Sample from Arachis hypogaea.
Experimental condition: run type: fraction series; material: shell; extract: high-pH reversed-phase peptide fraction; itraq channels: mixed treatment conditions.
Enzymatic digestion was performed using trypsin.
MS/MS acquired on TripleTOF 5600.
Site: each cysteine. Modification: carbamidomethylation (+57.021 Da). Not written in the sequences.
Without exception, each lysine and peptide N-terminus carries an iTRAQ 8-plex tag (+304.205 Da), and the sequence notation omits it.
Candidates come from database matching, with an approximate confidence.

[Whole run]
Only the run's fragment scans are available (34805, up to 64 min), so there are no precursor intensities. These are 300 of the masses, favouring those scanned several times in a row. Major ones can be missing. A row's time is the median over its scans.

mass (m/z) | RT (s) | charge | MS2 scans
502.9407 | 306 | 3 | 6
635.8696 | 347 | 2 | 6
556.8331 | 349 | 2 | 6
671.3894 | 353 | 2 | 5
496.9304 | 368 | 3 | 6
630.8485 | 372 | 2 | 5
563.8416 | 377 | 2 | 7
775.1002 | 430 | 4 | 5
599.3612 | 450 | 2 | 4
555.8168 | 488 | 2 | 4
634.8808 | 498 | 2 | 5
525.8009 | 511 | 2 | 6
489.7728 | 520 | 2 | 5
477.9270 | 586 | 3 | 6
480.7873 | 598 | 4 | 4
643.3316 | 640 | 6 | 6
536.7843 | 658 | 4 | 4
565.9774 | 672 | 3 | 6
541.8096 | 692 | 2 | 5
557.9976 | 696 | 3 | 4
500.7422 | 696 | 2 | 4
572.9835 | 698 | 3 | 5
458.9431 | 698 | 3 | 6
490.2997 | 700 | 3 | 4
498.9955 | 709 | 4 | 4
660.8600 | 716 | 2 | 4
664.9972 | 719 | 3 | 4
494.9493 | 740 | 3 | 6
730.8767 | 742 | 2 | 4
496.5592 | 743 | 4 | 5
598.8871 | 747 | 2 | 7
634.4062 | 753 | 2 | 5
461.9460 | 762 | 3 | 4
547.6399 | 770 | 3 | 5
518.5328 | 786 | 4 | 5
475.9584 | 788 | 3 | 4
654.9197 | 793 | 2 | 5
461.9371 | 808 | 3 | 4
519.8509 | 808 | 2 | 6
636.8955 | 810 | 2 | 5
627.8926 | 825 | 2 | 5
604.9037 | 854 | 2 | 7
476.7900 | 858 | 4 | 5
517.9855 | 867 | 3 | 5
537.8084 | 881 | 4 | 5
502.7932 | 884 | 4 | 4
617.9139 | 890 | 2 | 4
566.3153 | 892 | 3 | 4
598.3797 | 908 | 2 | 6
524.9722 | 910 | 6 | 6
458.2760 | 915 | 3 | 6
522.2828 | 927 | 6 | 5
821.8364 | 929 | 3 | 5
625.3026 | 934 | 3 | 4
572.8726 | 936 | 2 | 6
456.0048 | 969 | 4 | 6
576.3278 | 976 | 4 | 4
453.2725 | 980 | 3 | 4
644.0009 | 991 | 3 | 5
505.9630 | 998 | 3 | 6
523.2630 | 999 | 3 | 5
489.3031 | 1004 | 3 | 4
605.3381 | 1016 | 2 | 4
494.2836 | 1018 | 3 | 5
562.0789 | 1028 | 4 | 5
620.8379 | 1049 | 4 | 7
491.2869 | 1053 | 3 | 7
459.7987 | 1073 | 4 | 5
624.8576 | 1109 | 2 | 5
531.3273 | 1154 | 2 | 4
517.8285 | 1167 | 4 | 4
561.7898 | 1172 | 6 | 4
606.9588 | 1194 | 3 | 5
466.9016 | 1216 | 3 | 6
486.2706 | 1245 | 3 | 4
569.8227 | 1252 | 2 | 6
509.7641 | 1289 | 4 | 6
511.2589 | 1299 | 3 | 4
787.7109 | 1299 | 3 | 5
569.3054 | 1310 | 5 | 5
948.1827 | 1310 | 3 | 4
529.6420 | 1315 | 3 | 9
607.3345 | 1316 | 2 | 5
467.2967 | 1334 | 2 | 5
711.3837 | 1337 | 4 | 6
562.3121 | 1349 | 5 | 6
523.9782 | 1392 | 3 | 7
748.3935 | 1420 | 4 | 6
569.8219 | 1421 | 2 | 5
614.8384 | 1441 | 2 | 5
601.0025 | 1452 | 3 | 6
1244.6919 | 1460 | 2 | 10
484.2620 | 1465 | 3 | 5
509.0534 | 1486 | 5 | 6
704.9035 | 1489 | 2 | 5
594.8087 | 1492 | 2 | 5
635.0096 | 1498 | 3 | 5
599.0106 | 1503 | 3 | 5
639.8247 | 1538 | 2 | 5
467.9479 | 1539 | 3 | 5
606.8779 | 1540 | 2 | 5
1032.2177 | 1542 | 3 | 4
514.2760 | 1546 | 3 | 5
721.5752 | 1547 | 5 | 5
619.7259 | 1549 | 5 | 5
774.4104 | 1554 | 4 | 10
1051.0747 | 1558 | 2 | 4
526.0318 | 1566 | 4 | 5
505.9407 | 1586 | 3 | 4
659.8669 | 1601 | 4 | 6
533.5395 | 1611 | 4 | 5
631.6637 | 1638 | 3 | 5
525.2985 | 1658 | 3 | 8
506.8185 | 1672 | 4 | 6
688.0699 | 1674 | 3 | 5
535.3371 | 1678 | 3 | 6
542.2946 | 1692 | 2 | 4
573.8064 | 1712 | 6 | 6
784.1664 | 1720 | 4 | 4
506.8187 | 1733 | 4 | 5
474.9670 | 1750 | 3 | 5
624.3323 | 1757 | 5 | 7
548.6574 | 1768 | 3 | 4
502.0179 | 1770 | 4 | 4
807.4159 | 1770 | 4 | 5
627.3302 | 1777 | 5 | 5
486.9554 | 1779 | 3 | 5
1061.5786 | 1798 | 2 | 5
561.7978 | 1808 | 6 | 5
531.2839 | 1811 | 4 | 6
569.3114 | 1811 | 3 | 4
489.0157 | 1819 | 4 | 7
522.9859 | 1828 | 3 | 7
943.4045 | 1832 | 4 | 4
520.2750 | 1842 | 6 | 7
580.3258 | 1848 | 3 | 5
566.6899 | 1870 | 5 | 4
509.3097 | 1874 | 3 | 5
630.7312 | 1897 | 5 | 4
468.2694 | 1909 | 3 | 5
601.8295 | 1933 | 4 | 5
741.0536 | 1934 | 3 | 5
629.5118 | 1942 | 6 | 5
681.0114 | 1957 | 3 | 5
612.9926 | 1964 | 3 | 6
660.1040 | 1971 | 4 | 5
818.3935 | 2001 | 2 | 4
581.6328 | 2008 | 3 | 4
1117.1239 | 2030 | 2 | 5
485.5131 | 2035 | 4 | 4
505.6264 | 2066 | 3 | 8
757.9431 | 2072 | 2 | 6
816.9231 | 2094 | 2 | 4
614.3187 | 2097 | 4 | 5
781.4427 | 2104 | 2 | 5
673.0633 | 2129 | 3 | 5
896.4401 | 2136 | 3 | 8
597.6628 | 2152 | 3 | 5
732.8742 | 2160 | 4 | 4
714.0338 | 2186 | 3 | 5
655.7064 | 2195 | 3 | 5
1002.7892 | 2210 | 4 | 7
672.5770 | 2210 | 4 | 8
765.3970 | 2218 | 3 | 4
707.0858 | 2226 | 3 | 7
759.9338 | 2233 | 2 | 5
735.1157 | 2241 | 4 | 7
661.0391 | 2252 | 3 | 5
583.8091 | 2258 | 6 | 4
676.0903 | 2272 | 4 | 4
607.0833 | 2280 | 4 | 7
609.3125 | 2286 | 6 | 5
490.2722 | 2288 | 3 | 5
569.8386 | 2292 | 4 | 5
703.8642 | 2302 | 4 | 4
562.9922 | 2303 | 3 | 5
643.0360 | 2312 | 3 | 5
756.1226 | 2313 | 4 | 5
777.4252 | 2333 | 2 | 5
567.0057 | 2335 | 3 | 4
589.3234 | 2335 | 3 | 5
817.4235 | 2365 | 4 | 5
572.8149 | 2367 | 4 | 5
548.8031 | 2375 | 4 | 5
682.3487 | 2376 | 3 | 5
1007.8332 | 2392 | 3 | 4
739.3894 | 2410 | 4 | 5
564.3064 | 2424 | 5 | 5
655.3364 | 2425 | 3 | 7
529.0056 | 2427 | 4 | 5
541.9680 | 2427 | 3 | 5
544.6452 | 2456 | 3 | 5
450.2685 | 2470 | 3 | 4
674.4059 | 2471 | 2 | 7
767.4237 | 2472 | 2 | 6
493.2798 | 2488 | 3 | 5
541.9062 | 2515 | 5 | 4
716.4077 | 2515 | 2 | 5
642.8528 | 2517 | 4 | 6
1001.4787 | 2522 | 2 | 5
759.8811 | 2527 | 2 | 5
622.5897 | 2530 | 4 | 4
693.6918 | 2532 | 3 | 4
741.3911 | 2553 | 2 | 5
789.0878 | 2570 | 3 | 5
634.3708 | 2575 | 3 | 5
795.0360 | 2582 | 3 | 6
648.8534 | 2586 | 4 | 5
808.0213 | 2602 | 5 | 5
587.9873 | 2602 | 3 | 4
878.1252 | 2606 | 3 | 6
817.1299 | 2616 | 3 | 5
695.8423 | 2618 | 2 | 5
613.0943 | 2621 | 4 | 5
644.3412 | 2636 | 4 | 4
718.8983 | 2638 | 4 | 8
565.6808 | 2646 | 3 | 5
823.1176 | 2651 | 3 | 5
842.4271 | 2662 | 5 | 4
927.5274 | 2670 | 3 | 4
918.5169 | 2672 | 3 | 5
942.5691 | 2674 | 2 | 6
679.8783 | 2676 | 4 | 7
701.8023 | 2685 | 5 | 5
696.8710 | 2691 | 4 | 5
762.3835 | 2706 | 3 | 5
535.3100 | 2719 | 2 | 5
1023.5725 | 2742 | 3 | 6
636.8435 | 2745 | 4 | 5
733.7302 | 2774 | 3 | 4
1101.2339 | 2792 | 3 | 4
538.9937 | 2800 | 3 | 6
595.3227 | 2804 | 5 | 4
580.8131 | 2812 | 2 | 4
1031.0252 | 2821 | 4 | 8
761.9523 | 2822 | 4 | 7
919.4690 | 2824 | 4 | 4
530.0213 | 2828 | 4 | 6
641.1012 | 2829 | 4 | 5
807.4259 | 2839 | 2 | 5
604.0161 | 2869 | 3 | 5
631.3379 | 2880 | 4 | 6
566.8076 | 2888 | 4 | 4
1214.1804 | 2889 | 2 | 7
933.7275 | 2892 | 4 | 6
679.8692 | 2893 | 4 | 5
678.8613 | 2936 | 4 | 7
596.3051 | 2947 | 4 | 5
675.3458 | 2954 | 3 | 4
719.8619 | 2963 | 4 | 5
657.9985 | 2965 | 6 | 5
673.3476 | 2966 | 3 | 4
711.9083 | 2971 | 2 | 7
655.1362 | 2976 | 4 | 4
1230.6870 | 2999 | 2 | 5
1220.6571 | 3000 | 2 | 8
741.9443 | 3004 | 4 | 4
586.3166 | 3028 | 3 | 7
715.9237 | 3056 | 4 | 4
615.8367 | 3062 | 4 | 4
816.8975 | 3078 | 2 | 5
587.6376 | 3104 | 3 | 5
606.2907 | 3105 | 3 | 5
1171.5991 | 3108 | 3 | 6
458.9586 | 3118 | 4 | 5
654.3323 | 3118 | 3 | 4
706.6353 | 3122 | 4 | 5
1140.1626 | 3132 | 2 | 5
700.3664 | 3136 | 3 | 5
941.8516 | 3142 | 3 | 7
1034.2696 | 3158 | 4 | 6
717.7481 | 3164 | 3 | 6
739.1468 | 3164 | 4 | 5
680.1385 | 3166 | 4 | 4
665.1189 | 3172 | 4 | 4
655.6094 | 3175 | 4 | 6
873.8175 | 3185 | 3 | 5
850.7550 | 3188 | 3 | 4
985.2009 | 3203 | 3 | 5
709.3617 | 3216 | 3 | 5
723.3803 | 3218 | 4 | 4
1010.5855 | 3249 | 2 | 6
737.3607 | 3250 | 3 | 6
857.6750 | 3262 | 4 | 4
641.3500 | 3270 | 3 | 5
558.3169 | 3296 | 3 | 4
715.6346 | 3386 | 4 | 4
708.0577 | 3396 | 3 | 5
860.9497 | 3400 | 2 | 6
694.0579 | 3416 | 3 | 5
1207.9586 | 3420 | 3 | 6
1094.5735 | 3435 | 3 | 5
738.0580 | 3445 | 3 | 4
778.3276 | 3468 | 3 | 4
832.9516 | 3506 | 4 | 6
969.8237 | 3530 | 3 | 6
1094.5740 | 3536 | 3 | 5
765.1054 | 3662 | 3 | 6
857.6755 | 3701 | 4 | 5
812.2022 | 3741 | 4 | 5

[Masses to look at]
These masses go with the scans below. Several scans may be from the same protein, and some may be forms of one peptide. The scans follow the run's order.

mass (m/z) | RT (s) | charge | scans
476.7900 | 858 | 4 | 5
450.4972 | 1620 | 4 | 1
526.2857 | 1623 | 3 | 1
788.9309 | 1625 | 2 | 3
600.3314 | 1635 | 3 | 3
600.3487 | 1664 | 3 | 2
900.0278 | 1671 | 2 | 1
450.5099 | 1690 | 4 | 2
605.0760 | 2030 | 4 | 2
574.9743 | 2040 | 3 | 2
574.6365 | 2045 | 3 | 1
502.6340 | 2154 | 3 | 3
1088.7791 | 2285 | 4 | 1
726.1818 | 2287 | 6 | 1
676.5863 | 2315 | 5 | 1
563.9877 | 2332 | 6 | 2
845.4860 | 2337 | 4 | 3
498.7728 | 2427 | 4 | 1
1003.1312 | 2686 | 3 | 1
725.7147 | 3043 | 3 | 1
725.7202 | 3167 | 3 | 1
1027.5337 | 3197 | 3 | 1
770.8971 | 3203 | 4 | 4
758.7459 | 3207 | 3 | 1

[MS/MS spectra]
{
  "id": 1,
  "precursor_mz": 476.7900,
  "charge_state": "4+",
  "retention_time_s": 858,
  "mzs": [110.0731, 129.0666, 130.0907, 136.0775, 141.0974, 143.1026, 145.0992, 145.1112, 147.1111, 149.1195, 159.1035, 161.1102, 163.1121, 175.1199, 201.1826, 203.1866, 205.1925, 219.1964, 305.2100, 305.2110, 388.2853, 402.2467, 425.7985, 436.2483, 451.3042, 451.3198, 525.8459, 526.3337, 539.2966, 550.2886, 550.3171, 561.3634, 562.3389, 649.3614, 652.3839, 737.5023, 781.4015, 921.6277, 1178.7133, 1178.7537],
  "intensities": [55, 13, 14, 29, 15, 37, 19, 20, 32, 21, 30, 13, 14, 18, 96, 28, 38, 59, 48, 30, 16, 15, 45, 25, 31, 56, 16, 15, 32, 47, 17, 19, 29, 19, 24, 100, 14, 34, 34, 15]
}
Candidate peptides:
- KLAEQFQK [99%]
From: Nascent polypeptide-associated complex subunit beta (Ahy_A03g016874, A0A445E4V3)
Fragment ions: y(1)+ = 451.32; b(1)+ = 737.50; b(2)++ = 425.80; b(3)+ = 921.63; b(4)++ = 525.85; b(5)+ = 1178.75; y(2)-H2O+ = 561.36; cleaved tag = 305.21

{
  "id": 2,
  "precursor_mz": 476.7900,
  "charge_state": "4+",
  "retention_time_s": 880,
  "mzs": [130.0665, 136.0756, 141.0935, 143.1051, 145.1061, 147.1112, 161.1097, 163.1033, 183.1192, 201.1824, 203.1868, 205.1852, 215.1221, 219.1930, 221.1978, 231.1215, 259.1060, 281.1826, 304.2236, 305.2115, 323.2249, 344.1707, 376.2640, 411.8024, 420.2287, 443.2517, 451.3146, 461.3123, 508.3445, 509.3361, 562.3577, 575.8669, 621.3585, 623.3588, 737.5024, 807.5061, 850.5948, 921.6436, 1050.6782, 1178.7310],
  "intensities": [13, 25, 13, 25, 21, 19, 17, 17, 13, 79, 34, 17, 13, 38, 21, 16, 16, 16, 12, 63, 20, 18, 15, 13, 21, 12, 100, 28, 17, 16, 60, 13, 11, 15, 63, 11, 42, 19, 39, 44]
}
The same precursor as scan 1 and at about the same time. Recurring here: scan 1's b(1)+, b(3)+, b(5)+ and y(1)+.
Candidate peptides:
- KLAEQFQK [98%]
From: Nascent polypeptide-associated complex subunit beta (Ahy_A03g016874, A0A445E4V3)
Fragment ions: y(1)+ = 451.31; b(1)+ = 737.50; b(2)+ = 850.59; b(3)+ = 921.64; b(3)++ = 461.31; b(4)+ = 1050.68; b(5)+ = 1178.73; y(2)-NH3+ = 562.36; cleaved tag = 305.21

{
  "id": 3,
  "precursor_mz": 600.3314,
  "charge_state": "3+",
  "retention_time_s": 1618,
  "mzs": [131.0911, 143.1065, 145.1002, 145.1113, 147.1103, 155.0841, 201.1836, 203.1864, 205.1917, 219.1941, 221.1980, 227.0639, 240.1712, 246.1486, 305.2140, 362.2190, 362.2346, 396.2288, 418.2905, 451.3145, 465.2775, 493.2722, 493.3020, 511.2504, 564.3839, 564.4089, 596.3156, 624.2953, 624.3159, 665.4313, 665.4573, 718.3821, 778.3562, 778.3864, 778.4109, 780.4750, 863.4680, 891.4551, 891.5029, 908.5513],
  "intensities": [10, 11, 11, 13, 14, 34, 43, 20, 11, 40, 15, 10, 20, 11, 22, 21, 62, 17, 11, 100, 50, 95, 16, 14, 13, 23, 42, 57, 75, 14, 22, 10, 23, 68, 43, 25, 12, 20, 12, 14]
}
Candidate peptides:
- GMMPGIQDTLK [99%]
From: Ferredoxin--NADP reductase, chloroplastic (Ahy_B04g069861, A0A444ZDS3)
Fragment ions: y(1)+ = 451.31; y(2)+ = 564.41; y(3)+ = 665.46; y(4)+ = 780.48; y(5)+ = 908.55; b(1)+ = 362.23; b(2)+ = 493.27; b(3)+ = 624.32; b(5)+ = 778.39; y(5)-NH3+ = 891.50; a(2)+ = 465.28; a(3)+ = 596.32; internal PGIQD = 511.25; cleaved tag = 305.21

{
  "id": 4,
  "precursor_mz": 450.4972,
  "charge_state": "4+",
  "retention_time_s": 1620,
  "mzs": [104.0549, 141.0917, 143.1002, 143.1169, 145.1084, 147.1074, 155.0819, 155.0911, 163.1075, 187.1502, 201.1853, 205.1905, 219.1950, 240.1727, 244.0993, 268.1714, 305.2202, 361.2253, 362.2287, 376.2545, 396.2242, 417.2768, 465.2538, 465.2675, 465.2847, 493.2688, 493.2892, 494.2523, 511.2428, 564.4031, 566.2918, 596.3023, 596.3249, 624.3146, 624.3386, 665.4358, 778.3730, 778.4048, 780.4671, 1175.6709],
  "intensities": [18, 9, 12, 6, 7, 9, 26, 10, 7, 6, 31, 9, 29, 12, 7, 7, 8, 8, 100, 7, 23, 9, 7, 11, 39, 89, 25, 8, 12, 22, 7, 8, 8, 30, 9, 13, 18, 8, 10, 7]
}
Same neutral mass as scan 3, in a different charge state and at about the same time. Recurring here: scan 3's b(1)+, b(2)+, b(3)+, b(5)+, y(2)+ and y(4)+.
Candidate peptides:
- GMMPGIQDTLK [99%]
From: Ferredoxin--NADP reductase, chloroplastic (Ahy_B04g069861, A0A444ZDS3)
Fragment ions: y(2)+ = 564.40; y(3)+ = 665.44; y(4)+ = 780.47; y(8)+ = 1175.67; b(1)+ = 362.23; b(2)+ = 493.27; b(3)+ = 624.31; b(5)+ = 778.40; a(2)+ = 465.28; a(3)+ = 596.32; internal PGIQD = 511.24; immonium M = 104.05

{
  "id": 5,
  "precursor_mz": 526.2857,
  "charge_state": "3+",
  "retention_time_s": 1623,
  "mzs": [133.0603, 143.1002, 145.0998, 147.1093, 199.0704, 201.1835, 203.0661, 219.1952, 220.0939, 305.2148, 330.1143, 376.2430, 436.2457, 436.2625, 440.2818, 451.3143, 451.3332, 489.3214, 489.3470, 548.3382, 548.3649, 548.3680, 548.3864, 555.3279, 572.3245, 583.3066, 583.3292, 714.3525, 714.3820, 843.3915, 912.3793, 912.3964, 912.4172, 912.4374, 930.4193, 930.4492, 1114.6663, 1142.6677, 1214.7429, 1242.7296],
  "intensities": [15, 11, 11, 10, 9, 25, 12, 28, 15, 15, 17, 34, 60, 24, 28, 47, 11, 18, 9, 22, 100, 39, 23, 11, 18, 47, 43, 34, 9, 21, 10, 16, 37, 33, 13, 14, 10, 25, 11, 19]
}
Candidate peptides:
- MFMESVPK [99%]
From: Ferredoxin--NADP reductase, chloroplastic (Ahy_B04g069861, A0A444ZDS3)
Fragment ions: y(1)+ = 451.31; y(2)+ = 548.37; b(1)+ = 436.25; b(2)+ = 583.33; b(3)+ = 714.35; b(4)+ = 843.39; b(5)+ = 930.45; b(5)-H2O+ = 912.42; a(2)+ = 555.33

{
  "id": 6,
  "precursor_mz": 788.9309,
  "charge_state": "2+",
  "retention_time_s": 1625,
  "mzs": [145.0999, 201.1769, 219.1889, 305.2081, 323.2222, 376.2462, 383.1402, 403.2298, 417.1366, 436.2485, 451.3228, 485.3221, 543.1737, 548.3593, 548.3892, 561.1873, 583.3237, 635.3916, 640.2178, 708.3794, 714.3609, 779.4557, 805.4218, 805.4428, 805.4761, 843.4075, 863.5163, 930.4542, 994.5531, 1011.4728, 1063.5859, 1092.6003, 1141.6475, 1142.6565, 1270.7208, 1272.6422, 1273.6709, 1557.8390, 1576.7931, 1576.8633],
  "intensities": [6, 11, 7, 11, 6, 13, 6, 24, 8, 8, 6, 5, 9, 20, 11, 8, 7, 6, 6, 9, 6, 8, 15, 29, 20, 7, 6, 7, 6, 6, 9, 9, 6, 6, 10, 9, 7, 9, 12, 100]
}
Same neutral mass as scan 5, in a different charge state and at about the same time. The peaks in common include scan 5's b(1)+, b(2)+, b(3)+, b(4)+, b(5)+ and y(1)+.
Candidate peptides:
- MFMESVPK [90%]
From: Ferredoxin--NADP reductase, chloroplastic (Ahy_B04g069861, A0A444ZDS3)
Fragment ions: y(1)+ = 451.32; y(5)+ = 863.52; y(6)+ = 994.55; b(1)+ = 436.25; b(2)+ = 583.32; b(3)+ = 714.36; b(4)+ = 843.41; b(5)+ = 930.45; precursor+ = 1576.86

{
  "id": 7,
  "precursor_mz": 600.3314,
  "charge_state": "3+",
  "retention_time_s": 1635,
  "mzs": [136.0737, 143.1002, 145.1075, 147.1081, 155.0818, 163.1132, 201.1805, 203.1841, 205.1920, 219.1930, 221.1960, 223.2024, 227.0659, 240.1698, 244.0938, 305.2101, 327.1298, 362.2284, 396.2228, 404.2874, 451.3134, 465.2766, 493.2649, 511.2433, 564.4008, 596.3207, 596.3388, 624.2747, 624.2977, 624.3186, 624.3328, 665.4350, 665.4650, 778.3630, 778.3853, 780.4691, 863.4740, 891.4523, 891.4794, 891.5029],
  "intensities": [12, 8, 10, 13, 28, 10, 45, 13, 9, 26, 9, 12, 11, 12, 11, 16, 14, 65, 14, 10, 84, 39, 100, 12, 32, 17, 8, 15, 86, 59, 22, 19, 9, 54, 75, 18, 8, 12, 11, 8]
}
The same precursor as scan 3 and at about the same time. The peaks in common include that scan's b(1)+, b(2)+, b(3)+, b(5)+, y(1)+, y(2)+ and y(4)+.
Candidate peptides:
- GMMPGIQDTLK [99%]
From: Ferredoxin--NADP reductase, chloroplastic (Ahy_B04g069861, A0A444ZDS3)
Fragment ions: y(1)+ = 451.31; y(2)+ = 564.40; y(3)+ = 665.44; y(4)+ = 780.47; b(1)+ = 362.23; b(2)+ = 493.26; b(3)+ = 624.32; b(5)+ = 778.39; b(6)+ = 891.48; y(5)-NH3+ = 891.50; a(2)+ = 465.28; a(3)+ = 596.32; a(6)+ = 863.47; internal PG = 155.08; internal PGIQ = 396.22; internal PGIQD = 511.24; cleaved tag = 305.21

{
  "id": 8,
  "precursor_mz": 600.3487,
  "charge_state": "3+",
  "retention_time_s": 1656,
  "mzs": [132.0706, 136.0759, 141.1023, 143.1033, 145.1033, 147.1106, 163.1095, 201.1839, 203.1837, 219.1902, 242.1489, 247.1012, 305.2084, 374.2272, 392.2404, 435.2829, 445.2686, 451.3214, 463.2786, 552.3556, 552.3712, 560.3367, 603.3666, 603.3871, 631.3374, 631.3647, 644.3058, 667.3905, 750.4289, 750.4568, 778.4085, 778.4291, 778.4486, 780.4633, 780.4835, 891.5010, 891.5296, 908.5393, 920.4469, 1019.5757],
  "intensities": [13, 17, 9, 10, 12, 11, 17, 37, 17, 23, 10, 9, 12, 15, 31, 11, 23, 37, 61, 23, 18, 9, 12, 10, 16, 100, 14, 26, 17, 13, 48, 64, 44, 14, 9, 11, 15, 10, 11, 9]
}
Candidate peptides:
- SAPAFIQLDTK [99%]
From: ATP synthase subunit beta, plastid (Ahy_B02g059665, A0A445AGZ1)
Fragment ions: y(1)+ = 451.32; y(2)+ = 552.37; y(3)+ = 667.39; y(4)+ = 780.48; y(5)+ = 908.54; b(1)+ = 392.24; b(2)+ = 463.28; b(3)+ = 560.34; b(4)+ = 631.36; b(5)+ = 778.45; b(6)+ = 891.53; b(7)+ = 1019.58; y(5)-NH3+ = 891.50; b(2)-H2O+ = 445.27; a(2)+ = 435.28; internal IQ = 242.15

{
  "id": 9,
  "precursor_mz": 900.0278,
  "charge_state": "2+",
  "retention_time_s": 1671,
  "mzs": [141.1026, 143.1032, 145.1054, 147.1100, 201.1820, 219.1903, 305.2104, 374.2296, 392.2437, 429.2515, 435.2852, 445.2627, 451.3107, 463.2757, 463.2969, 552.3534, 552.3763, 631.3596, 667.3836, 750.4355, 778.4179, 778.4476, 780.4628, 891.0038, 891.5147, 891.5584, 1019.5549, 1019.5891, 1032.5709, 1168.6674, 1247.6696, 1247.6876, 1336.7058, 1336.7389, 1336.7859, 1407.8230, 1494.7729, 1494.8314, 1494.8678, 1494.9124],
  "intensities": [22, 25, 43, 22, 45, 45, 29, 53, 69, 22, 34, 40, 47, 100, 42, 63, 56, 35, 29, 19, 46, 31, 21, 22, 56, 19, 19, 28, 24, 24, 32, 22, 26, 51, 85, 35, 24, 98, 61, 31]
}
The same neutral mass as scan 8, in a different charge state and at about the same time. Shared peaks include that scan's b(2)+, b(4)+, b(5)+, b(6)+, b(7)+, y(1)+, y(2)+ and y(3)+.
Candidate peptides:
- SAPAFIQLDTK [99%]
From: ATP synthase subunit beta, plastid (Ahy_B02g059665, A0A445AGZ1)
Fragment ions: y(1)+ = 451.31; y(2)+ = 552.38; y(3)+ = 667.38; y(4)+ = 780.46; y(7)+ = 1168.67; y(9)+ = 1336.79; y(10)+ = 1407.82; b(1)+ = 392.24; b(2)+ = 463.28; b(4)+ = 631.36; b(5)+ = 778.45; b(6)+ = 891.51; b(7)+ = 1019.59; b(9)+ = 1247.69; b(2)-H2O+ = 445.26; a(2)+ = 435.29; a(5)+ = 750.44; precursor-H2O++ = 891.00; cleaved tag = 305.21

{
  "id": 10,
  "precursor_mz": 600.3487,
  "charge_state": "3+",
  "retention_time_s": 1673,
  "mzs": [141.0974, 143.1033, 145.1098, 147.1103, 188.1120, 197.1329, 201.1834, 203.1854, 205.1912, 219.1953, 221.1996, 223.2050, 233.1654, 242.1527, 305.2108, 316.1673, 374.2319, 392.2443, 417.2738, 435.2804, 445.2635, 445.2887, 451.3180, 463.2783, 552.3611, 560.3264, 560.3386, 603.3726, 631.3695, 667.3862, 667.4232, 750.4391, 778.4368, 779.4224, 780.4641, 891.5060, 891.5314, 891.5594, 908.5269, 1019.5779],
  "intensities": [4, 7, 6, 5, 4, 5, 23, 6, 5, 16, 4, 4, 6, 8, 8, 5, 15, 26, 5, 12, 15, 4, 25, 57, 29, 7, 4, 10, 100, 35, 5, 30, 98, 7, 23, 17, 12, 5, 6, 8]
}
The same precursor as scan 8 and at about the same time. Recurring here: that scan's b(4)+, b(5)+, b(6)+, b(7)+, y(1)+, y(2)+, y(3)+ and y(5)+.
Candidate peptides:
- SAPAFIQLDTK [99%]
From: ATP synthase subunit beta, plastid (Ahy_B02g059665, A0A445AGZ1)
Fragment ions: y(1)+ = 451.32; y(2)+ = 552.36; y(3)+ = 667.39; y(4)+ = 780.46; y(5)+ = 908.53; b(1)+ = 392.24; b(2)+ = 463.28; b(3)+ = 560.34; b(4)+ = 631.37; b(5)+ = 778.44; b(6)+ = 891.53; b(7)+ = 1019.58; y(5)-NH3+ = 891.51; b(2)-H2O+ = 445.26; a(2)+ = 435.28; a(4)+ = 603.37; a(5)+ = 750.44; cleaved tag = 305.21

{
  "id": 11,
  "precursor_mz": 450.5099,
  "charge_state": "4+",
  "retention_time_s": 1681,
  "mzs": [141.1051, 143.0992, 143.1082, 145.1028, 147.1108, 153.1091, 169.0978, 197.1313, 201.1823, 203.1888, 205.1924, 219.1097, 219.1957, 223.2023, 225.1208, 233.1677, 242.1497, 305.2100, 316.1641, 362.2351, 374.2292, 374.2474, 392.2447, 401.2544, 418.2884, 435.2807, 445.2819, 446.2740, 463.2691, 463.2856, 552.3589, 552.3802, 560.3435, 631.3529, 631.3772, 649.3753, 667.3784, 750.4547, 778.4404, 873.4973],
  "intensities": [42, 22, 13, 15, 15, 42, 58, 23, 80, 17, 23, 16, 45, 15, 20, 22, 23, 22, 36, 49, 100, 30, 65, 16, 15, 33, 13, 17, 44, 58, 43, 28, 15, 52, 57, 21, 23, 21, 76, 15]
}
Same neutral mass as scan 8, at another charge and at about the same time. The peaks in common include that scan's b(1)+, b(2)+, b(3)+, b(4)+, b(5)+ and y(2)+.
Candidate peptides:
- SAPAFIQLDTK [99%]
From: ATP synthase subunit beta, plastid (Ahy_B02g059665, A0A445AGZ1)
Fragment ions: y(2)+ = 552.36; b(1)+ = 392.24; b(2)+ = 463.29; b(3)+ = 560.34; b(4)+ = 631.38; b(5)+ = 778.44; y(3)-H2O+ = 649.38; b(6)-H2O+ = 873.50; a(2)+ = 435.28; internal PAF = 316.16

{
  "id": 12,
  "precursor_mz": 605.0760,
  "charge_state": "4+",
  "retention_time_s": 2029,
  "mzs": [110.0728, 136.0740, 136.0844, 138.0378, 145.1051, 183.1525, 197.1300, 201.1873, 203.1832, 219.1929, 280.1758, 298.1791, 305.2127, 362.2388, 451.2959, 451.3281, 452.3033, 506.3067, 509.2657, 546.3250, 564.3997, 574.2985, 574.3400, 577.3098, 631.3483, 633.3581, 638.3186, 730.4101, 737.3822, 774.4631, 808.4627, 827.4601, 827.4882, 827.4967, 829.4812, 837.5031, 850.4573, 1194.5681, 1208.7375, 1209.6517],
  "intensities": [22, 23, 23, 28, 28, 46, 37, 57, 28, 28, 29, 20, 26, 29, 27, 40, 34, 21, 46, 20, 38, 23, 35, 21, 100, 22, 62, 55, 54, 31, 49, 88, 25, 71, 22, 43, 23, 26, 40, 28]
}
Candidate peptides:
- GM[+15.9949]EVIDTGAPLSVPVGGATLGR [90%]
From: ATP synthase subunit beta, plastid (Ahy_B02g059665, A0A445AGZ1)
Fragment ions: y(6)+ = 574.34; y(7)+ = 631.35; y(8)+ = 730.41; y(9)+ = 827.46; b(1)+ = 362.24; b(2)+ = 509.27; b(3)+ = 638.32; b(4)+ = 737.38; b(5)+ = 850.46; b(9)+ = 1194.57; cleaved tag = 305.21

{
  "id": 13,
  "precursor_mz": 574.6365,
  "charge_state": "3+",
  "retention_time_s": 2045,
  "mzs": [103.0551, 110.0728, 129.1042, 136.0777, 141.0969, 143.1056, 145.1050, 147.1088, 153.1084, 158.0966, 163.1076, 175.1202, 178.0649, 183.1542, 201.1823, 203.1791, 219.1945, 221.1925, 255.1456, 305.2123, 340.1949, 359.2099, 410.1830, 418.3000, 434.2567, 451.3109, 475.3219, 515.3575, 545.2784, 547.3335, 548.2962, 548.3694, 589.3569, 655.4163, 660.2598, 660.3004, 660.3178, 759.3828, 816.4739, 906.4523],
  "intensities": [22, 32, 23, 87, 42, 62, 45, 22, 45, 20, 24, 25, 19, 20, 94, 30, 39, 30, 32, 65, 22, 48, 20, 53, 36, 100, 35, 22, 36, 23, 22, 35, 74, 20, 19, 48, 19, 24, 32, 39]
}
Candidate peptides:
- LGNLNFVDADSPR [99%]
From: Phthiocerol/phthiodiolone dimycocerosyl transferase C-terminal domain-containing protein (Ahy_A02g005635, A0A445E7G4)
Fragment ions: y(1)+ = 175.12; y(3)+ = 359.21; y(5)+ = 545.28; y(6)+ = 660.30; y(7)+ = 759.38; y(8)+ = 906.45; b(1)+ = 418.30; b(2)+ = 475.32; b(3)+ = 589.36; b(5)+ = 816.47; y(1)-NH3+ = 158.10; y(2)-NH3+ = 255.15; cleaved tag = 305.21

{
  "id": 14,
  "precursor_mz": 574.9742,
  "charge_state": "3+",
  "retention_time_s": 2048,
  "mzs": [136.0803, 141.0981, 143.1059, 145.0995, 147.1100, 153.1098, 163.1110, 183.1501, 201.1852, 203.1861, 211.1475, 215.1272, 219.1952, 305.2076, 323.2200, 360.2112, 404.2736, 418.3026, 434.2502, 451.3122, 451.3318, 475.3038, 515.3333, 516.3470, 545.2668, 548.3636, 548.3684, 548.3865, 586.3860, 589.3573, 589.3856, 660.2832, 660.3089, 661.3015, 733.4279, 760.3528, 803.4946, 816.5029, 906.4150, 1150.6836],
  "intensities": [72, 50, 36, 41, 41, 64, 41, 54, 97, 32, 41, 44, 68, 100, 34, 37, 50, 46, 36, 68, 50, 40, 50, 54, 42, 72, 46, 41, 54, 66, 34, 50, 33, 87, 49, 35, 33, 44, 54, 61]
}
Candidate peptides:
- LGNLNFVDADSPR via the M+1 peak [40%]
- LGNLN[+0.9840]FVDADSPR [10%]
A deamidated peptide is hard to tell from a heavier isotope of the unmodified one.
From: Phthiocerol/phthiodiolone dimycocerosyl transferase C-terminal domain-containing protein (Ahy_A02g005635, A0A445E7G4), if the peptide is right
Fragment ions under the best match: y(5)+ = 545.27; y(6)+ = 660.28; y(8)+ = 906.42; b(1)+ = 418.30; b(3)+ = 589.36; b(5)+ = 816.50

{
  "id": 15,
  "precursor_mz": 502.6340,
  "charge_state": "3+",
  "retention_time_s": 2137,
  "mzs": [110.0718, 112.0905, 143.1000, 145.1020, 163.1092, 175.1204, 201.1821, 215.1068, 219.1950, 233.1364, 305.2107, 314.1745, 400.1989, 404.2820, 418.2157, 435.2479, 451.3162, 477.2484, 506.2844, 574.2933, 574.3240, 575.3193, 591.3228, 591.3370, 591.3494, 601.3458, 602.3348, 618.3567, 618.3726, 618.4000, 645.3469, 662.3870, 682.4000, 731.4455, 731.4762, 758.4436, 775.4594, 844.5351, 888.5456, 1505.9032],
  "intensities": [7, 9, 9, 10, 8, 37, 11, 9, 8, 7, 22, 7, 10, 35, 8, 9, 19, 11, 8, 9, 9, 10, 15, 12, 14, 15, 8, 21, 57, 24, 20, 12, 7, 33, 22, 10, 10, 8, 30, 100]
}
Candidate peptides:
- VVDLLAPYRR [70%]
- VVDILAPYRR [30%]
Leucine and isoleucine cannot be told apart here.
From: ATP synthase subunit beta, plastid (Ahy_B02g059665, A0A445AGZ1)
Fragment ions under the best match: y(1)+ = 175.12; y(4)+ = 591.34; y(6)+ = 775.46; y(7)+ = 888.55; b(1)+ = 404.28; b(3)+ = 618.37; b(5)+ = 844.54; y(5)-NH3+ = 645.35; y(6)-NH3+ = 758.44; cleaved tag = 305.21

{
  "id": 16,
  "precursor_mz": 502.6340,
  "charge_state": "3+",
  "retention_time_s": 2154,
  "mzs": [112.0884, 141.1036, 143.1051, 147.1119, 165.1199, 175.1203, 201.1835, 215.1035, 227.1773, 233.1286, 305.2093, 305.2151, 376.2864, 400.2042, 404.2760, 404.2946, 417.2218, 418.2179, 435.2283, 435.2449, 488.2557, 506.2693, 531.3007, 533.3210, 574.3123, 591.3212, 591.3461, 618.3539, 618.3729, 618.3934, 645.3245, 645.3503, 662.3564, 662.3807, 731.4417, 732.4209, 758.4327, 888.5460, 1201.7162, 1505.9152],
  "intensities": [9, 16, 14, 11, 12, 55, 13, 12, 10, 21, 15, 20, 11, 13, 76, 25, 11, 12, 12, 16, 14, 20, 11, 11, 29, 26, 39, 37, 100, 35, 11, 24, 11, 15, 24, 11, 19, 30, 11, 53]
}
Candidate peptides:
- VVDLLAPYRR [70%]
- VVDILAPYRR [30%]
Leucine and isoleucine cannot be told apart here.
From: ATP synthase subunit beta, plastid (Ahy_B02g059665, A0A445AGZ1)
Fragment ions under the best match: y(1)+ = 175.12; y(4)+ = 591.35; y(5)+ = 662.38; y(7)+ = 888.55; b(1)+ = 404.28; b(3)+ = 618.37; y(4)-NH3+ = 574.31; y(5)-NH3+ = 645.35; y(6)-NH3+ = 758.43; a(1)+ = 376.29; precursor+ = 1505.92; internal VD = 215.10; internal LL = 227.18; immonium R-NH3 = 112.09; cleaved tag = 305.22

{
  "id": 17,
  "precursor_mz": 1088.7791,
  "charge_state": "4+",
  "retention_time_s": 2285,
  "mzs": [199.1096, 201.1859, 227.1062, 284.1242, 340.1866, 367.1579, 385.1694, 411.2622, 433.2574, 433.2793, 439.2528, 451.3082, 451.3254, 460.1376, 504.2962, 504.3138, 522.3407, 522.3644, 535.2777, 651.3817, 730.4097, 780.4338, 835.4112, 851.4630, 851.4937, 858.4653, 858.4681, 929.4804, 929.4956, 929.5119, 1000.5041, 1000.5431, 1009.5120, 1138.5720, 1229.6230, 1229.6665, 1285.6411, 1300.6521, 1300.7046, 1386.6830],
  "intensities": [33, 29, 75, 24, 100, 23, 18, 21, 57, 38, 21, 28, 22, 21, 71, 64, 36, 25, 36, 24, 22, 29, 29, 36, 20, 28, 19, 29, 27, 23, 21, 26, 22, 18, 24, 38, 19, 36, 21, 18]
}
Candidate peptides:
- QAPEAGAASAAAQEENDDDVPELVPGETFESAAEEAK [90%]
From: Nascent polypeptide-associated complex subunit beta (Ahy_A03g016874, A0A445E4V3)
Fragment ions: y(1)+ = 451.33; y(2)+ = 522.36; y(4)+ = 780.43; y(5)+ = 851.46; y(8)+ = 1138.57; y(9)+ = 1285.64; y(10)+ = 1386.68; y(13)++ = 835.41; b(1)+ = 433.28; b(2)+ = 504.31; b(4)+ = 730.41; b(6)+ = 858.47; b(7)+ = 929.50; b(8)+ = 1000.54; b(11)+ = 1229.62; b(12)+ = 1300.70; internal PGE = 284.12; internal PEL = 340.19; internal PGET = 385.17; internal VPEL = 439.25

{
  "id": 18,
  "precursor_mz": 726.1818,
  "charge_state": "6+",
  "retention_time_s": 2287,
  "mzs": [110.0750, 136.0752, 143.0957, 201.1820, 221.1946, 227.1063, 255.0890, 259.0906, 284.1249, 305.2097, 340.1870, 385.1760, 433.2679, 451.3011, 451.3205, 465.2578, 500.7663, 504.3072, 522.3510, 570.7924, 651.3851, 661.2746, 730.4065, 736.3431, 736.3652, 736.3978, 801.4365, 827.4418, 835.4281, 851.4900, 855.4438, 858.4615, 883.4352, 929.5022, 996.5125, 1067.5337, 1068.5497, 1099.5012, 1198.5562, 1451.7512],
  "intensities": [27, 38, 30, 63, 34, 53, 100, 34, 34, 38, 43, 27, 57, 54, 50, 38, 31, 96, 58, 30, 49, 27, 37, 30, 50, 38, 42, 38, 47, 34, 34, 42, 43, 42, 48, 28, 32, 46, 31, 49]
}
The same neutral mass as scan 17, in a different charge state and at about the same time. Recurring here: scan 17's b(1)+, b(2)+, b(4)+, b(6)+, b(7)+, y(1)+, y(2)+ and y(13)++.
Candidate peptides:
- QAPEAGAASAAAQEENDDDVPELVPGETFESAAEEAK [90%]
From: Nascent polypeptide-associated complex subunit beta (Ahy_A03g016874, A0A445E4V3)
Fragment ions: y(1)+ = 451.32; y(2)+ = 522.35; y(3)+ = 651.39; y(5)+ = 851.49; y(13)++ = 835.43; b(1)+ = 433.27; b(2)+ = 504.31; b(4)+ = 730.41; b(5)+ = 801.44; b(6)+ = 858.46; b(7)+ = 929.50; internal PGE = 284.12; internal PEL = 340.19; cleaved tag = 305.21

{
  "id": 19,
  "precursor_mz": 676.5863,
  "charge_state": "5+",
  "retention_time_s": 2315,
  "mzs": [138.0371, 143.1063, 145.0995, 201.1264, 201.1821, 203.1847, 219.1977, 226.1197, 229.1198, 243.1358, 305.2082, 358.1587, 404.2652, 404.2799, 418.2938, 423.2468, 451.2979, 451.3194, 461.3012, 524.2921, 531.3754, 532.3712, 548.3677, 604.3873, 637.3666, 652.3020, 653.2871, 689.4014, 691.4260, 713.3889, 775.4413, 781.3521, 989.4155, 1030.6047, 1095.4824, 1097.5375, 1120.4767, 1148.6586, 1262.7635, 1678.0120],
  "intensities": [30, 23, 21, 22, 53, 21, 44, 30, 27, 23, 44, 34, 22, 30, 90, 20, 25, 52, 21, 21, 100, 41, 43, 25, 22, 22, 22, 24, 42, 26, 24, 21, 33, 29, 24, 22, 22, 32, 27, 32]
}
Candidate peptides:
- VTVSPLELEDANEPPLNIYKPK [90%]
From: Ferredoxin--NADP reductase, chloroplastic (Ahy_B04g069861, A0A444ZDS3)
Fragment ions: y(1)+ = 451.32; y(2)+ = 548.37; b(1)+ = 404.28; b(4)+ = 691.43; b(7)+ = 1030.60

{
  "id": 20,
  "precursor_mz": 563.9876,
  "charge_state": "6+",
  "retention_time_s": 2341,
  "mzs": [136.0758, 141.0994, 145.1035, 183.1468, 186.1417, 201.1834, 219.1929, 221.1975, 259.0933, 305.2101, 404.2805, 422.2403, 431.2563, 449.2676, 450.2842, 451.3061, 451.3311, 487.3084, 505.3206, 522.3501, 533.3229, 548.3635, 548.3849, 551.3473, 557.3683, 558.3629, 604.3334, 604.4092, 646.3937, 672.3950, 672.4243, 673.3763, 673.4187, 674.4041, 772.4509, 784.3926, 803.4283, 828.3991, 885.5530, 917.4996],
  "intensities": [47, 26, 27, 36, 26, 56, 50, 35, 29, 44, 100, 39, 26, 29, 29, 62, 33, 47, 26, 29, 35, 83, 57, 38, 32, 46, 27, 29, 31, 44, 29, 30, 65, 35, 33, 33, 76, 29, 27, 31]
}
Candidate peptides:
- VTVSPLELEDANEPPLNIYKPK [60%]
From: Ferredoxin--NADP reductase, chloroplastic (Ahy_B04g069861, A0A444ZDS3), if the peptide is right
Fragment ions: y(2)+ = 548.36; b(1)+ = 404.28; b(2)+ = 505.32; b(3)+ = 604.41; b(4)-H2O+ = 673.42; internal PPLN = 422.24; immonium Y = 136.08; cleaved tag = 305.21

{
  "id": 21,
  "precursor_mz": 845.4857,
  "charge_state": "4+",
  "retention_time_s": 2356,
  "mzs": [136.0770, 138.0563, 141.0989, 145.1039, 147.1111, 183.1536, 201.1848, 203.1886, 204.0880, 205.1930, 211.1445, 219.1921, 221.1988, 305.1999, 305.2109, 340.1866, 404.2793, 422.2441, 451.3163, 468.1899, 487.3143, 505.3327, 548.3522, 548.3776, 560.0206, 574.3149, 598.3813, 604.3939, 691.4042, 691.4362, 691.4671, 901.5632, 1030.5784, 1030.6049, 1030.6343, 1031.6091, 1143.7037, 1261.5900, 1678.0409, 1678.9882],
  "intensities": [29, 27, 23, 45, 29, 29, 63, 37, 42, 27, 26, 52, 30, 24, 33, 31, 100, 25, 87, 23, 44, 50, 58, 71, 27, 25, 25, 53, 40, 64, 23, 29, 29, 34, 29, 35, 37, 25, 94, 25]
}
Same neutral mass as scan 19, at another charge. Shared peaks include that scan's b(1)+, b(4)+, b(7)+, y(1)+ and y(2)+.
Candidate peptides:
- VTVSPLELEDANEPPLNIYKPK [90%]
From: Ferredoxin--NADP reductase, chloroplastic (Ahy_B04g069861, A0A444ZDS3)
Fragment ions: y(1)+ = 451.32; y(2)+ = 548.38; y(9)+ = 1678.04; y(9)+++ = 560.02; b(1)+ = 404.28; b(2)+ = 505.33; b(3)+ = 604.39; b(4)+ = 691.44; b(6)+ = 901.56; b(7)+ = 1030.60; b(8)+ = 1143.70; b(2)-H2O+ = 487.31; internal PL = 211.14; internal PLE = 340.19; immonium Y = 136.08; cleaved tag = 305.21; b(7)+ iso1 = 1031.61

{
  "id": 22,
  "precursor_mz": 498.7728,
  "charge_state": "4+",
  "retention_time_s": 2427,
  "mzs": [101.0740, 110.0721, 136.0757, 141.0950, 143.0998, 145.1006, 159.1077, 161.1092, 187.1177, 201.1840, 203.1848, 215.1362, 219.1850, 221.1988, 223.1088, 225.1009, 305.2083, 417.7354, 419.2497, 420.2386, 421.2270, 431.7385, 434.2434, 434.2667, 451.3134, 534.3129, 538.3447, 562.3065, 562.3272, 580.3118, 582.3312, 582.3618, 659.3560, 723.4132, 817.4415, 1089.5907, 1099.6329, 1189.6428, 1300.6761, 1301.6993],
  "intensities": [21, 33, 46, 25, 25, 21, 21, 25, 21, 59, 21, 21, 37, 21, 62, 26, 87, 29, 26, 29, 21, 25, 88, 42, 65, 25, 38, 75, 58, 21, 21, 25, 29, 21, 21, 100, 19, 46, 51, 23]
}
Candidate peptides:
- EQIQELIDHMK [70%]
From: Phthiocerol/phthiodiolone dimycocerosyl transferase C-terminal domain-containing protein (Ahy_A02g005635, A0A445E7G4), if the peptide is right
Fragment ions: y(1)+ = 451.31; y(2)+ = 582.36; y(7)+ = 1189.64; y(8)++ = 659.36; b(1)+ = 434.24; b(2)+ = 562.31; y(8)-NH3+ = 1300.68; a(2)+ = 534.31; immonium H = 110.07; cleaved tag = 305.21

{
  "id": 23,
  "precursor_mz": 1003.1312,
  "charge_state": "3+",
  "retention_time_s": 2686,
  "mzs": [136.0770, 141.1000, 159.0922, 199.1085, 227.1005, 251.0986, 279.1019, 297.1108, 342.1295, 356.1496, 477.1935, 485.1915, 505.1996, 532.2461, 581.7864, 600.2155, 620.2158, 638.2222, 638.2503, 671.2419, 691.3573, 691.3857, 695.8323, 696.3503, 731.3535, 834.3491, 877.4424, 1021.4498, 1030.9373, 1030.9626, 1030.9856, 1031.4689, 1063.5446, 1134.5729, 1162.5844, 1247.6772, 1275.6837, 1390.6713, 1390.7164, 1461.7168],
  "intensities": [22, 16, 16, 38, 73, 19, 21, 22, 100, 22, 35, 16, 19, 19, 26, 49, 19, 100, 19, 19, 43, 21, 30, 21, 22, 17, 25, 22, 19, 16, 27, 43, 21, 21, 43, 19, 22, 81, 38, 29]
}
Candidate peptides:
- RDDGEWVLDAPEEEDIPVPEDYD [90%]
From: a variant or close relative of Phospholipase A1 (Ahy_B03g066632, A0A445A4R0)
Fragment ions: y(2)+ = 297.11; y(5)+ = 638.22; y(7)+ = 834.35; b(3)+ = 691.36; b(5)+ = 877.44; b(6)++ = 532.25; b(7)+ = 1162.58; b(7)++ = 581.79; b(8)+ = 1275.68; b(9)+ = 1390.67; b(9)++ = 695.83; b(10)+ = 1461.72; b(10)++ = 731.35; b(15)++ = 1030.96; y(2)-H2O+ = 279.10; y(5)-H2O+ = 620.22; a(7)+ = 1134.57; internal PE = 227.10; internal PED = 342.13; immonium Y = 136.08; immonium W = 159.09

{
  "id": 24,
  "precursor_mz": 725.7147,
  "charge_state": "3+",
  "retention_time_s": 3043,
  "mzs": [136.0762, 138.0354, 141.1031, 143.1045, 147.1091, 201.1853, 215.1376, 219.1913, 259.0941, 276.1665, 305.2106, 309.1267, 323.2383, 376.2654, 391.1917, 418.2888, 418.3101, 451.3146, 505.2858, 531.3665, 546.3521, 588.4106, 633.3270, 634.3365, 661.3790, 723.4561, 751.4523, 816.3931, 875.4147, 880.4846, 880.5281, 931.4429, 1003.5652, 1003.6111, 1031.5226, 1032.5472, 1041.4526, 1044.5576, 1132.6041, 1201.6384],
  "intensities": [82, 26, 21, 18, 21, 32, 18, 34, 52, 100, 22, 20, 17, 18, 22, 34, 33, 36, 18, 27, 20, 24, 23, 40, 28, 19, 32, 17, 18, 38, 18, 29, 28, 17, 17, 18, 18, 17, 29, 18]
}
Candidate peptides:
- LLGYEYTGVELEIDTR [99%]
From: Phospholipase A1 (Ahy_B03g066632, A0A445A4R0)
Fragment ions: y(2)+ = 276.17; y(3)+ = 391.19; y(5)+ = 633.33; y(9)+ = 1031.52; y(10)+ = 1132.60; b(1)+ = 418.29; b(3)+ = 588.41; b(4)+ = 751.45; b(8)+ = 1201.64; immonium Y = 136.08; cleaved tag = 305.21

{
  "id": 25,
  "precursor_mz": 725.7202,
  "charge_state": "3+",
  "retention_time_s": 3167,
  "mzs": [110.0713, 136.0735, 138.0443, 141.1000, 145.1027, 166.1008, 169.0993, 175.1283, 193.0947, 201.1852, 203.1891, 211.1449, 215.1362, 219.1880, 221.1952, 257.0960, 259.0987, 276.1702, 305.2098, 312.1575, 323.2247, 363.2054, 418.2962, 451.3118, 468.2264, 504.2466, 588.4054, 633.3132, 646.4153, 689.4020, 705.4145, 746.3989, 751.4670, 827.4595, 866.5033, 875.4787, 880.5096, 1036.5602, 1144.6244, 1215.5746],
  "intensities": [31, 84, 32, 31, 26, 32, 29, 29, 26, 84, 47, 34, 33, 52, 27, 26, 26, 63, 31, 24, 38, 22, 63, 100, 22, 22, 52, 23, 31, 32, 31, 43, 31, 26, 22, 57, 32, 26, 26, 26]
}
The same precursor as scan 24, but 2 min later. Recurring here: scan 24's b(1)+, b(3)+, b(4)+, y(2)+ and y(5)+.
Candidate peptides:
- LLGYEYTGVELEIDTR [99%]
From: Phospholipase A1 (Ahy_B03g066632, A0A445A4R0)
Fragment ions: y(2)+ = 276.17; y(5)+ = 633.31; y(6)+ = 746.40; b(1)+ = 418.30; b(3)+ = 588.41; b(4)+ = 751.47; b(5)+ = 880.51; b(7)+ = 1144.62; immonium Y = 136.07

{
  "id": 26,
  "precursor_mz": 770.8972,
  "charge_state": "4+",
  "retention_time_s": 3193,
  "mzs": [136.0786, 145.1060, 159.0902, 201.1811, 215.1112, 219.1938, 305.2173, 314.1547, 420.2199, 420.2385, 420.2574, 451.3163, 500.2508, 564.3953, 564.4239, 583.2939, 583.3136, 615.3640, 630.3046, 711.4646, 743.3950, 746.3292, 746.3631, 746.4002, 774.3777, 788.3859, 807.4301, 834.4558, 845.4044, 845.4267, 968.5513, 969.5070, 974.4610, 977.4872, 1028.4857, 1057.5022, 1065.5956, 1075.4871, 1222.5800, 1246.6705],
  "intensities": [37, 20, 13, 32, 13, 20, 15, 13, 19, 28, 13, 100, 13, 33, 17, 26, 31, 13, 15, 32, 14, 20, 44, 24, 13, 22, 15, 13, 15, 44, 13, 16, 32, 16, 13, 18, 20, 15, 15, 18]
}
Candidate peptides:
- DYYVETFGTNVQIYDQEFLK [99%]
From: Serine protease EDA2 (Ahy_A09g041871, A0A445BE09)
Fragment ions: y(1)+ = 451.32; y(2)+ = 564.40; y(3)+ = 711.46; y(5)+ = 968.55; y(7)+ = 1246.67; b(1)+ = 420.24; b(2)+ = 583.29; b(3)+ = 746.36; b(4)+ = 845.43; b(5)+ = 974.46; b(7)+ = 1222.58; y(6)-H2O+ = 1065.60; b(6)-H2O+ = 1057.50; immonium Y = 136.08

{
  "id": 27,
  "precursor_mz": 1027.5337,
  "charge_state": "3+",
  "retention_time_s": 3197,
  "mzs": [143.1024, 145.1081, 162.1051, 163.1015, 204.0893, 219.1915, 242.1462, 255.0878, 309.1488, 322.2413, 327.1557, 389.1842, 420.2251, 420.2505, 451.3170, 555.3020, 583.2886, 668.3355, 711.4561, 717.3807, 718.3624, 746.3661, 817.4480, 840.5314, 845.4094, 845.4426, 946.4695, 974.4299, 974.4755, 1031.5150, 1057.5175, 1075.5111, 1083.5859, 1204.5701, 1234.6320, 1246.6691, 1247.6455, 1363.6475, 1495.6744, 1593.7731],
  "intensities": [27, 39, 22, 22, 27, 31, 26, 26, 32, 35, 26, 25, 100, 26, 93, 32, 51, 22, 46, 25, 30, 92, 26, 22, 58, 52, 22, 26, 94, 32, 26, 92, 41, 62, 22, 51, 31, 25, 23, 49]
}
The same neutral mass as scan 26, in a different charge state and at about the same time. Recurring here: scan 26's b(3)+, b(4)+, b(5)+, y(1)+ and y(7)+.
Candidate peptides:
- DYYVETFGTNVQIYDQEFLK [90%]
From: Serine protease EDA2 (Ahy_A09g041871, A0A445BE09)
Fragment ions: y(1)+ = 451.32; y(6)+ = 1083.59; y(7)+ = 1246.67; b(3)+ = 746.37; b(4)+ = 845.44; b(5)+ = 974.48; b(6)+ = 1075.51; b(11)+ = 1593.77; b(6)-H2O+ = 1057.52; b(7)-H2O+ = 1204.57; a(2)+ = 555.30; a(3)+ = 718.36

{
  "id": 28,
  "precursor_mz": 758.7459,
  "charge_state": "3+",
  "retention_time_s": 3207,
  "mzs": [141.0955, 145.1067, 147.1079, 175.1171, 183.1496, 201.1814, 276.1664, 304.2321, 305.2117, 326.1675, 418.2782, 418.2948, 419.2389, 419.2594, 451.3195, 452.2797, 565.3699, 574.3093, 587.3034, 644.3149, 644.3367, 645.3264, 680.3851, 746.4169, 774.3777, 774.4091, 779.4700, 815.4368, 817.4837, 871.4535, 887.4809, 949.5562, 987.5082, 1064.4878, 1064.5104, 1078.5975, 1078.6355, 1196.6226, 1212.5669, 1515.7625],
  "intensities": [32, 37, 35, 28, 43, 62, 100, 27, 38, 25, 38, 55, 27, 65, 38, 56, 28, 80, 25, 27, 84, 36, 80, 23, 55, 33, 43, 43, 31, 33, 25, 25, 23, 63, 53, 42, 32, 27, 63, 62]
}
Candidate peptides:
- IFN[+0.9840]VLGEPIDNLGPVDTR [99%]
From: ATP synthase subunit beta, plastid (Ahy_B02g059665, A0A445AGZ1)
Fragment ions: y(1)+ = 175.12; y(2)+ = 276.17; y(5)+ = 587.30; y(6)+ = 644.34; y(8)+ = 871.45; y(11)+ = 1196.62; b(1)+ = 418.29; b(2)+ = 565.37; b(3)+ = 680.39; b(4)+ = 779.47; b(6)+ = 949.56; b(7)+ = 1078.60; internal PID = 326.17; cleaved tag = 305.21

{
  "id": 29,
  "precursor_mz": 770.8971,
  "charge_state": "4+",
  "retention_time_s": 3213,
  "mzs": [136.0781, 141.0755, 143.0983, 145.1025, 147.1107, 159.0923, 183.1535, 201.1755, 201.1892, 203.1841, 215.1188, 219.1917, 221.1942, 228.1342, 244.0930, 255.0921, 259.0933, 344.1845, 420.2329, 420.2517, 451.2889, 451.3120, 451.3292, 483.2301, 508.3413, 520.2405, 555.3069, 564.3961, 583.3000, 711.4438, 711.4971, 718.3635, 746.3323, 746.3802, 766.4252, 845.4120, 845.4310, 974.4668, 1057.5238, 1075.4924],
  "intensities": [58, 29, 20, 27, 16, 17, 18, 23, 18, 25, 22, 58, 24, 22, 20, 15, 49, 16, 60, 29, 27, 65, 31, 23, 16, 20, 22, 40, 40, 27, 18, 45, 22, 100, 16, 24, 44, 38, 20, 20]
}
The same precursor as scan 26 and at about the same time. Recurring here: that scan's b(1)+, b(2)+, b(3)+, b(4)+, b(5)+, y(1)+ and y(2)+.
Candidate peptides:
- DYYVETFGTNVQIYDQEFLK [90%]
From: Serine protease EDA2 (Ahy_A09g041871, A0A445BE09)
Fragment ions: y(1)+ = 451.31; y(2)+ = 564.40; b(1)+ = 420.23; b(2)+ = 583.30; b(3)+ = 746.38; b(4)+ = 845.43; b(5)+ = 974.47; b(6)+ = 1075.49; b(6)-H2O+ = 1057.52; a(2)+ = 555.31; a(3)+ = 718.36; immonium Y = 136.08

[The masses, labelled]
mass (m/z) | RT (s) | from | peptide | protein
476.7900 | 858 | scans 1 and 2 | KLAEQFQK | Nascent polypeptide-associated complex subunit beta (A0A445E4V3)
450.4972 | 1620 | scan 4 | GMMPGIQDTLK | Ferredoxin--NADP reductase, chloroplastic (A0A444ZDS3)
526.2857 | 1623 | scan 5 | MFMESVPK | Ferredoxin--NADP reductase, chloroplastic (A0A444ZDS3)
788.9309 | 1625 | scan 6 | MFMESVPK | Ferredoxin--NADP reductase, chloroplastic (A0A444ZDS3)
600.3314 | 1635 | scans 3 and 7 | GMMPGIQDTLK | Ferredoxin--NADP reductase, chloroplastic (A0A444ZDS3)
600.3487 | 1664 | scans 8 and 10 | SAPAFIQLDTK | ATP synthase subunit beta, plastid (A0A445AGZ1)
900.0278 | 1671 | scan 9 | SAPAFIQLDTK | ATP synthase subunit beta, plastid (A0A445AGZ1)
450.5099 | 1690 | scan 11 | SAPAFIQLDTK | ATP synthase subunit beta, plastid (A0A445AGZ1)
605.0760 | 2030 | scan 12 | GM[+15.9949]EVIDTGAPLSVPVGGATLGR | ATP synthase subunit beta, plastid (A0A445AGZ1)
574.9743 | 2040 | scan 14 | LGNLNFVDADSPR via the M+1 peak (only a guess) | Phthiocerol/phthiodiolone dimycocerosyl transferase C-terminal domain-containing protein (A0A445E7G4), if the peptide is right
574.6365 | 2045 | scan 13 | LGNLNFVDADSPR | Phthiocerol/phthiodiolone dimycocerosyl transferase C-terminal domain-containing protein (A0A445E7G4)
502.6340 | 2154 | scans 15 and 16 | VVDLLAPYRR (I or L uncertain) | ATP synthase subunit beta, plastid (A0A445AGZ1)
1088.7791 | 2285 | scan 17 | QAPEAGAASAAAQEENDDDVPELVPGETFESAAEEAK | Nascent polypeptide-associated complex subunit beta (A0A445E4V3)
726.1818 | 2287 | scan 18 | QAPEAGAASAAAQEENDDDVPELVPGETFESAAEEAK | Nascent polypeptide-associated complex subunit beta (A0A445E4V3)
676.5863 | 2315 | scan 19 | VTVSPLELEDANEPPLNIYKPK | Ferredoxin--NADP reductase, chloroplastic (A0A444ZDS3)
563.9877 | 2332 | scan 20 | VTVSPLELEDANEPPLNIYKPK (uncertain) | Ferredoxin--NADP reductase, chloroplastic (A0A444ZDS3), if the peptide is right
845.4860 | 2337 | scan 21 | VTVSPLELEDANEPPLNIYKPK | Ferredoxin--NADP reductase, chloroplastic (A0A444ZDS3)
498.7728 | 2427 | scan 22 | EQIQELIDHMK (uncertain) | Phthiocerol/phthiodiolone dimycocerosyl transferase C-terminal domain-containing protein (A0A445E7G4), if the peptide is right
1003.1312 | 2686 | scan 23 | RDDGEWVLDAPEEEDIPVPEDYD | a variant or close relative of Phospholipase A1 (A0A445A4R0)
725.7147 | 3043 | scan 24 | LLGYEYTGVELEIDTR | Phospholipase A1 (A0A445A4R0)
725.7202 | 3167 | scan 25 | LLGYEYTGVELEIDTR | Phospholipase A1 (A0A445A4R0)
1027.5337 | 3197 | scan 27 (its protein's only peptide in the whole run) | DYYVETFGTNVQIYDQEFLK | Serine protease EDA2 (A0A445BE09) (rests on one peptide)
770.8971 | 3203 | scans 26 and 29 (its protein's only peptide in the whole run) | DYYVETFGTNVQIYDQEFLK | Serine protease EDA2 (A0A445BE09) (rests on one peptide)
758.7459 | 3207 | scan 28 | IFN[+0.9840]VLGEPIDNLGPVDTR | ATP synthase subunit beta, plastid (A0A445AGZ1)

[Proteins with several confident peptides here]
- Scans 1, 2, 17 and 18: 2 peptides of Nascent polypeptide-associated complex subunit beta (Ahy_A03g016874, A0A445E4V3). These scans cover residues 114-158 of its 159 residues.
- Scans 3, 4, 5, 6, 7, 19 and 21: 3 peptides of Ferredoxin--NADP reductase, chloroplastic (Ahy_B04g069861, A0A444ZDS3). These scans cover residues 71-92, 248-255 and 339-349 of its 377 residues. Scan 20 may belong here too.
- Scans 8, 9, 10, 11, 12, 15, 16 and 28: 4 peptides of ATP synthase subunit beta, plastid (Ahy_B02g059665, A0A445AGZ1). These scans cover residues 82-121, 129-139 and 149-158 of its 617 residues.
- Scans 23, 24 and 25: 2 peptides of Phospholipase A1 (Ahy_B03g066632, A0A445A4R0) or of its close relatives.